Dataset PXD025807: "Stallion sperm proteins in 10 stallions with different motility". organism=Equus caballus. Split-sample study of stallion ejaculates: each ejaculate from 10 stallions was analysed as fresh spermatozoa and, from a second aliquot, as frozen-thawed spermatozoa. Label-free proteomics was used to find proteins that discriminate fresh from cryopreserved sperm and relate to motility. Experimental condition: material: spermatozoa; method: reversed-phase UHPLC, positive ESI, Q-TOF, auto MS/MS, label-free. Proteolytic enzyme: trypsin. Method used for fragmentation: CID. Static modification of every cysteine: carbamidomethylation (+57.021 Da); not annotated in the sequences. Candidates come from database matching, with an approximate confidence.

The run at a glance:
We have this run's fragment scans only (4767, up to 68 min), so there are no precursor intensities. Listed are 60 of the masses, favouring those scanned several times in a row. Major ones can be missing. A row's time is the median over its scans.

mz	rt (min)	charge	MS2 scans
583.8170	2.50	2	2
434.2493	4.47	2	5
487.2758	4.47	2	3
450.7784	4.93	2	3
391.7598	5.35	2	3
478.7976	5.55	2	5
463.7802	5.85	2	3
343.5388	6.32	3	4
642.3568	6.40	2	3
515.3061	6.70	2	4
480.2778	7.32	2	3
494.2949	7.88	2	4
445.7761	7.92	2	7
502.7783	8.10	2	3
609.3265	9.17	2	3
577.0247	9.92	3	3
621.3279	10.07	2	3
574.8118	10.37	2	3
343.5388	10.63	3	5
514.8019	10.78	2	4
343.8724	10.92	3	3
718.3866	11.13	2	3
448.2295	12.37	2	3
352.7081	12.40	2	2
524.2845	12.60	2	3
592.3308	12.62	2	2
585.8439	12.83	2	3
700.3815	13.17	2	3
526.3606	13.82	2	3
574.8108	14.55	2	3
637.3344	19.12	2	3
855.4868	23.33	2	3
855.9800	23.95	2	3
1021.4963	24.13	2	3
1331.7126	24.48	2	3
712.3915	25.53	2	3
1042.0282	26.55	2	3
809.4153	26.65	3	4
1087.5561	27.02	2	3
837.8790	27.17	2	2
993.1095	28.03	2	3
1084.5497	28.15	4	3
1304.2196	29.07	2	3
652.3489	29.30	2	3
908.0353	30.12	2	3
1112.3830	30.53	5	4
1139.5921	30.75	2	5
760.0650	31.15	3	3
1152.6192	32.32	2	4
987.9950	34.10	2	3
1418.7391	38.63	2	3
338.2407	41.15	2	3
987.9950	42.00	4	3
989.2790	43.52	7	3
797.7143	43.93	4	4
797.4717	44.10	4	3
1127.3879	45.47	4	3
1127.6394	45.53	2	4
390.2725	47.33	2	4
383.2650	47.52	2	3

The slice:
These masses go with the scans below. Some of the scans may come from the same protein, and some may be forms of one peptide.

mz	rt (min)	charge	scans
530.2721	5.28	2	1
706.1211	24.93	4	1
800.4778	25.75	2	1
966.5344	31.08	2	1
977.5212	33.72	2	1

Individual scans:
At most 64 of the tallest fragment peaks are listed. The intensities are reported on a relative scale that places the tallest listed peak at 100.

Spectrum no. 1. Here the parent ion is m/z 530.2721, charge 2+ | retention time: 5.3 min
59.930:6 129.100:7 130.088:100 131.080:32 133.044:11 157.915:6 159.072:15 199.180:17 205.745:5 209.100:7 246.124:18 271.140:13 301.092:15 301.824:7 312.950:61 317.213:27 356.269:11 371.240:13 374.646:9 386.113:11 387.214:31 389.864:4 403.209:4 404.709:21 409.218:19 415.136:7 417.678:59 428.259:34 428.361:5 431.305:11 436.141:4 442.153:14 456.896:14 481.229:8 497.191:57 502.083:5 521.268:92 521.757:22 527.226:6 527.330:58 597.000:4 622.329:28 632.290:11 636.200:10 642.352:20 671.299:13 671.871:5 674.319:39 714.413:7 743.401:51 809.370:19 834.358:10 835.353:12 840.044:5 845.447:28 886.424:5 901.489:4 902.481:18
Candidates, best first:
#1 GTGTTDVGPVR: 0.99
Protein: ADAM metallopeptidase domain 21 (LOC111770448, A0A3Q2HFC8)
Assignments: 371.240 is y3; 428.259 is y4; 527.330 is y5; 642.352 is y6; 743.401 is y7; 901.489 is y9; 632.290 is b7; 671.299 is b8-H2O; 131.080 is a2; 521.268 is prec-H2O^2+; 521.757 is prec-NH3^2+

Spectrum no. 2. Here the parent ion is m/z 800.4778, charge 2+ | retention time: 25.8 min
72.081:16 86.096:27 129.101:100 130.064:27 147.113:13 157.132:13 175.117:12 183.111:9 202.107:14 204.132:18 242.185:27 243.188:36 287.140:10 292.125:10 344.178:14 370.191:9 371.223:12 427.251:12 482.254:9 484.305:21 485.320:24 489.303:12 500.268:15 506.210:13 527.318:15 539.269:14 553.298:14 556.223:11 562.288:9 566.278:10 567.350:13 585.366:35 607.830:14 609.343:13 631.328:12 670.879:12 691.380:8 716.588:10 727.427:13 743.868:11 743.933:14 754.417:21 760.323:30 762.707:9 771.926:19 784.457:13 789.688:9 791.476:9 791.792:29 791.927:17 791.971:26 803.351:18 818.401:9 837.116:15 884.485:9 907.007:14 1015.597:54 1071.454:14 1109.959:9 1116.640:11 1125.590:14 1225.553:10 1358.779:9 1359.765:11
Candidates, best first:
#1 LKELTPAMPVIFIK: 0.99
Protein: Dynein axonemal heavy chain 17 (DNAH17, A0A9L0S2Z6)
Assignments: 147.113 is y1; 1015.597 is y9; 1116.640 is y10; 1358.779 is y12; 743.933 is y13^2+; 242.185 is b2; 371.223 is b3; 484.305 is b4; 585.366 is b5; 884.485 is b8; 670.879 is b12^2+; 727.427 is b13^2+; 129.101 is y1-H2O; 567.350 is b5-H2O; 791.476 is prec-H2O^2+; 791.971 is prec-NH3^2+; 344.178 is ELT internal; 609.343 is PAMPVI internal; 72.081 is V immonium; 86.096 is L/I immonium

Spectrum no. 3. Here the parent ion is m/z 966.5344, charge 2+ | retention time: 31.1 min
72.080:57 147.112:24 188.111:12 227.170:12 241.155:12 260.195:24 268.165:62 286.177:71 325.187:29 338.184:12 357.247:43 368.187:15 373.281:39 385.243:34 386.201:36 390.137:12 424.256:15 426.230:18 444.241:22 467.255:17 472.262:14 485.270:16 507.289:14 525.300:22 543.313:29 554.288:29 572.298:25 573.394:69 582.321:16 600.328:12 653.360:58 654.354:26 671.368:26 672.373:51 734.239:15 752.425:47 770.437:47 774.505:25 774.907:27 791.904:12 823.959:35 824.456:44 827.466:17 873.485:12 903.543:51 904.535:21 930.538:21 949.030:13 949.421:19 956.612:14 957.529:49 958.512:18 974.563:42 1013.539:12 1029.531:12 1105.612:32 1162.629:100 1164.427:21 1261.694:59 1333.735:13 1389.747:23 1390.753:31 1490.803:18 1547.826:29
Candidates, best first:
#1 VSVVGTGAVGMACAVSILLK: 0.99
Protein: L-lactate dehydrogenase (LDHAL6B, A0A9L0SXS2)
Assignments: 147.112 is y1; 260.195 is y2; 373.281 is y3; 573.394 is y5; 903.543 is y8; 974.563 is y9; 1105.612 is y10; 1162.629 is y11; 1261.694 is y12; 1389.747 is y14; 1490.803 is y15; 1547.826 is y16; 823.959 is y17^2+; 873.485 is y18^2+; 286.177 is b3; 385.243 is b4; 543.313 is b6; 600.328 is b7; 671.368 is b8; 770.437 is b9; 827.466 is b10; 958.512 is b11; 1029.531 is b12; 268.165 is b3-H2O; 424.256 is b5-H2O; 525.300 is b6-H2O; 582.321 is b7-H2O; 653.360 is b8-H2O; 752.425 is b9-H2O; 357.247 is a4; 957.529 is prec-H2O^2+; 72.080 is V immonium; 824.456 is y17^2+ 13C; 1390.753 is y14 13C

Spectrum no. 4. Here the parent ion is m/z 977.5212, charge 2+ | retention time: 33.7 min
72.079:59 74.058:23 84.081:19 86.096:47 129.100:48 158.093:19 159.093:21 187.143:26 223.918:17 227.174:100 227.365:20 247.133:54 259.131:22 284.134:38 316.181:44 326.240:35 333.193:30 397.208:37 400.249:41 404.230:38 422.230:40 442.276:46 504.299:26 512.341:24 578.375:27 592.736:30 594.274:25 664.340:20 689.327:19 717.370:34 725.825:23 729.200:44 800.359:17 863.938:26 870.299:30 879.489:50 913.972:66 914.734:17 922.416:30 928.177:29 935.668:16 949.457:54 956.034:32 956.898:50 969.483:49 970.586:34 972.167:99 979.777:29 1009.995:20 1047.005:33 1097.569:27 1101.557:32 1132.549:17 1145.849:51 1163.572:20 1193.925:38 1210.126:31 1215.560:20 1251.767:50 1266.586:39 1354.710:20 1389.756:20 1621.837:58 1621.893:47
Candidates, best first:
#1 LIVVSNPVDILSYVAWK, carrying a calcium ion in place of two protons (+37.947 Da) at an undetermined site: 0.40
#2 something unlisted: 0.60
Protein: L-lactate dehydrogenase (LDHAL6B, A0A9L0SXS2), if the peptide is right
Assignments: 333.193 is y2; 404.230 is y3; 1132.549 is y9; 227.174 is b2; 326.240 is b3; 512.341 is b5; 1621.837 is b15; 129.100 is y1-H2O; 72.079 is V immonium; 84.081 is K-NH3 immonium; 86.096 is L/I immonium; 159.093 is W immonium

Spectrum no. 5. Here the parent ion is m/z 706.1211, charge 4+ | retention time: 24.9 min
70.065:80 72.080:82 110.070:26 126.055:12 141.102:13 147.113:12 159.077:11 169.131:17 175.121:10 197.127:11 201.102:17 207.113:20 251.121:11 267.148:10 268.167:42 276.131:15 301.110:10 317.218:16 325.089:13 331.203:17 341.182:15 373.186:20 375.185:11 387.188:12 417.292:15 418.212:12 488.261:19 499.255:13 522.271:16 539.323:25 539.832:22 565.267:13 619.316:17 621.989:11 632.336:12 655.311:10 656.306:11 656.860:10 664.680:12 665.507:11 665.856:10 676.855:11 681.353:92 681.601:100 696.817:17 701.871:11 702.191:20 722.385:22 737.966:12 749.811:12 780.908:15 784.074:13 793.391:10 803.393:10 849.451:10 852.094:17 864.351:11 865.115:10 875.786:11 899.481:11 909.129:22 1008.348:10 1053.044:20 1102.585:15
Candidates, best first:
#1 VPAGFFVGSYVHGAMHSPSLHNLVLGK: 0.90
Protein: Elongation factor Ts, mitochondrial (TSFM, A0A9L0RM92)
Assignments: 147.113 is y1; 317.218 is y3; 539.323 is y10^2+; 780.908 is y15^2+; 849.451 is y16^2+; 784.074 is y22^3+; 852.094 is y24^3+; 875.786 is y25^3+; 681.353 is y26^4+; 197.127 is b2; 268.167 is b3; 619.316 is b6; 169.131 is a2; 701.871 is prec-NH3^4+; 276.131 is AGF internal; 373.186 is PAGF internal; 70.065 is P immonium; 72.080 is V immonium; 110.070 is H immonium; 681.601 is y26^4+ 13C

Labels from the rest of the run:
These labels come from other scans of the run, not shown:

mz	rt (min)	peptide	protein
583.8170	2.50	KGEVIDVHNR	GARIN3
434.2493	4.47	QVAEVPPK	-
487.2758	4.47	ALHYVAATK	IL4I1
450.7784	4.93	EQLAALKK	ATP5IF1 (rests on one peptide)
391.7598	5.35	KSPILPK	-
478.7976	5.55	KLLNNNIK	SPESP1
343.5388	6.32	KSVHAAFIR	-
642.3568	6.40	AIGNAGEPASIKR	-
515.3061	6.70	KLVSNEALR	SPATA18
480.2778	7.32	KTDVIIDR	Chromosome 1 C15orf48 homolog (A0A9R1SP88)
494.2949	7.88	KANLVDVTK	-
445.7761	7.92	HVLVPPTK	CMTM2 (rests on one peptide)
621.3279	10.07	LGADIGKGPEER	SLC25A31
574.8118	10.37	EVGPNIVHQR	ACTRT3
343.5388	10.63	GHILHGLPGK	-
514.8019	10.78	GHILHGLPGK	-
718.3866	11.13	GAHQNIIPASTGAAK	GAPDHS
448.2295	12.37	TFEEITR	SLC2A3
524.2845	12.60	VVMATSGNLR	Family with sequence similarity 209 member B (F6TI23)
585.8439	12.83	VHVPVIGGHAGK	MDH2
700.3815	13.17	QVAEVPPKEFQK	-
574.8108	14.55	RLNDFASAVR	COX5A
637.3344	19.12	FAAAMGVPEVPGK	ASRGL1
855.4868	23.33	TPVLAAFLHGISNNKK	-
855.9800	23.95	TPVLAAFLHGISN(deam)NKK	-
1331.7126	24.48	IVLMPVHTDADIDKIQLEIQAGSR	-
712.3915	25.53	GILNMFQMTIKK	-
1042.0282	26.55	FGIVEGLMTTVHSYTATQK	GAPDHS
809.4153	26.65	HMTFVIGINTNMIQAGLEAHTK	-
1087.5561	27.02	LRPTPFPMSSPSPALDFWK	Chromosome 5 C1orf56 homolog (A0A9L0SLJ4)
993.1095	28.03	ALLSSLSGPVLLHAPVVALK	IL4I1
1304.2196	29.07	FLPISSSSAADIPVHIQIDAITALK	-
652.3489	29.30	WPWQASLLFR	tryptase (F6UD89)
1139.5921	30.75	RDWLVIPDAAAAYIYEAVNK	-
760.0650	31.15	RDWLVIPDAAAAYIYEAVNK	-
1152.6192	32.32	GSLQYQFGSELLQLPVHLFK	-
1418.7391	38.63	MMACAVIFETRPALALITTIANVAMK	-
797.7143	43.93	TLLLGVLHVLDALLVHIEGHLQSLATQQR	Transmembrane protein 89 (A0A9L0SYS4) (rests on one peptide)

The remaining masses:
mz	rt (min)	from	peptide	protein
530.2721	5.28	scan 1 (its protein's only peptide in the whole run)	GTGTTDVGPVR	ADAM metallopeptidase domain 21 (A0A3Q2HFC8) (rests on one peptide)
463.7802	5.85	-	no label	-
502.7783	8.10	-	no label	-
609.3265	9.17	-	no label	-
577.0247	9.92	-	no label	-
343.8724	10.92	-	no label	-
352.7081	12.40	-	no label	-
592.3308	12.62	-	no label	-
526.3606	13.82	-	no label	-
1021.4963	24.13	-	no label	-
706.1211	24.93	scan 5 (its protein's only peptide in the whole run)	VPAGFFVGSYVHGAMHSPSLHNLVLGK	TSFM (rests on one peptide)
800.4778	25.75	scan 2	LKELTPAMPVIFIK	DNAH17
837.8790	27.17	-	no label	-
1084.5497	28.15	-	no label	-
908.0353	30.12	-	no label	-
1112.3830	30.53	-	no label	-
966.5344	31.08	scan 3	VSVVGTGAVGMACAVSILLK	LDHAL6B
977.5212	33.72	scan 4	LIVVSNPVDILSYVAWK with a calcium ion in place of two protons (+37.947 Da) (unlocalised) (only a guess)	LDHAL6B, if the peptide is right
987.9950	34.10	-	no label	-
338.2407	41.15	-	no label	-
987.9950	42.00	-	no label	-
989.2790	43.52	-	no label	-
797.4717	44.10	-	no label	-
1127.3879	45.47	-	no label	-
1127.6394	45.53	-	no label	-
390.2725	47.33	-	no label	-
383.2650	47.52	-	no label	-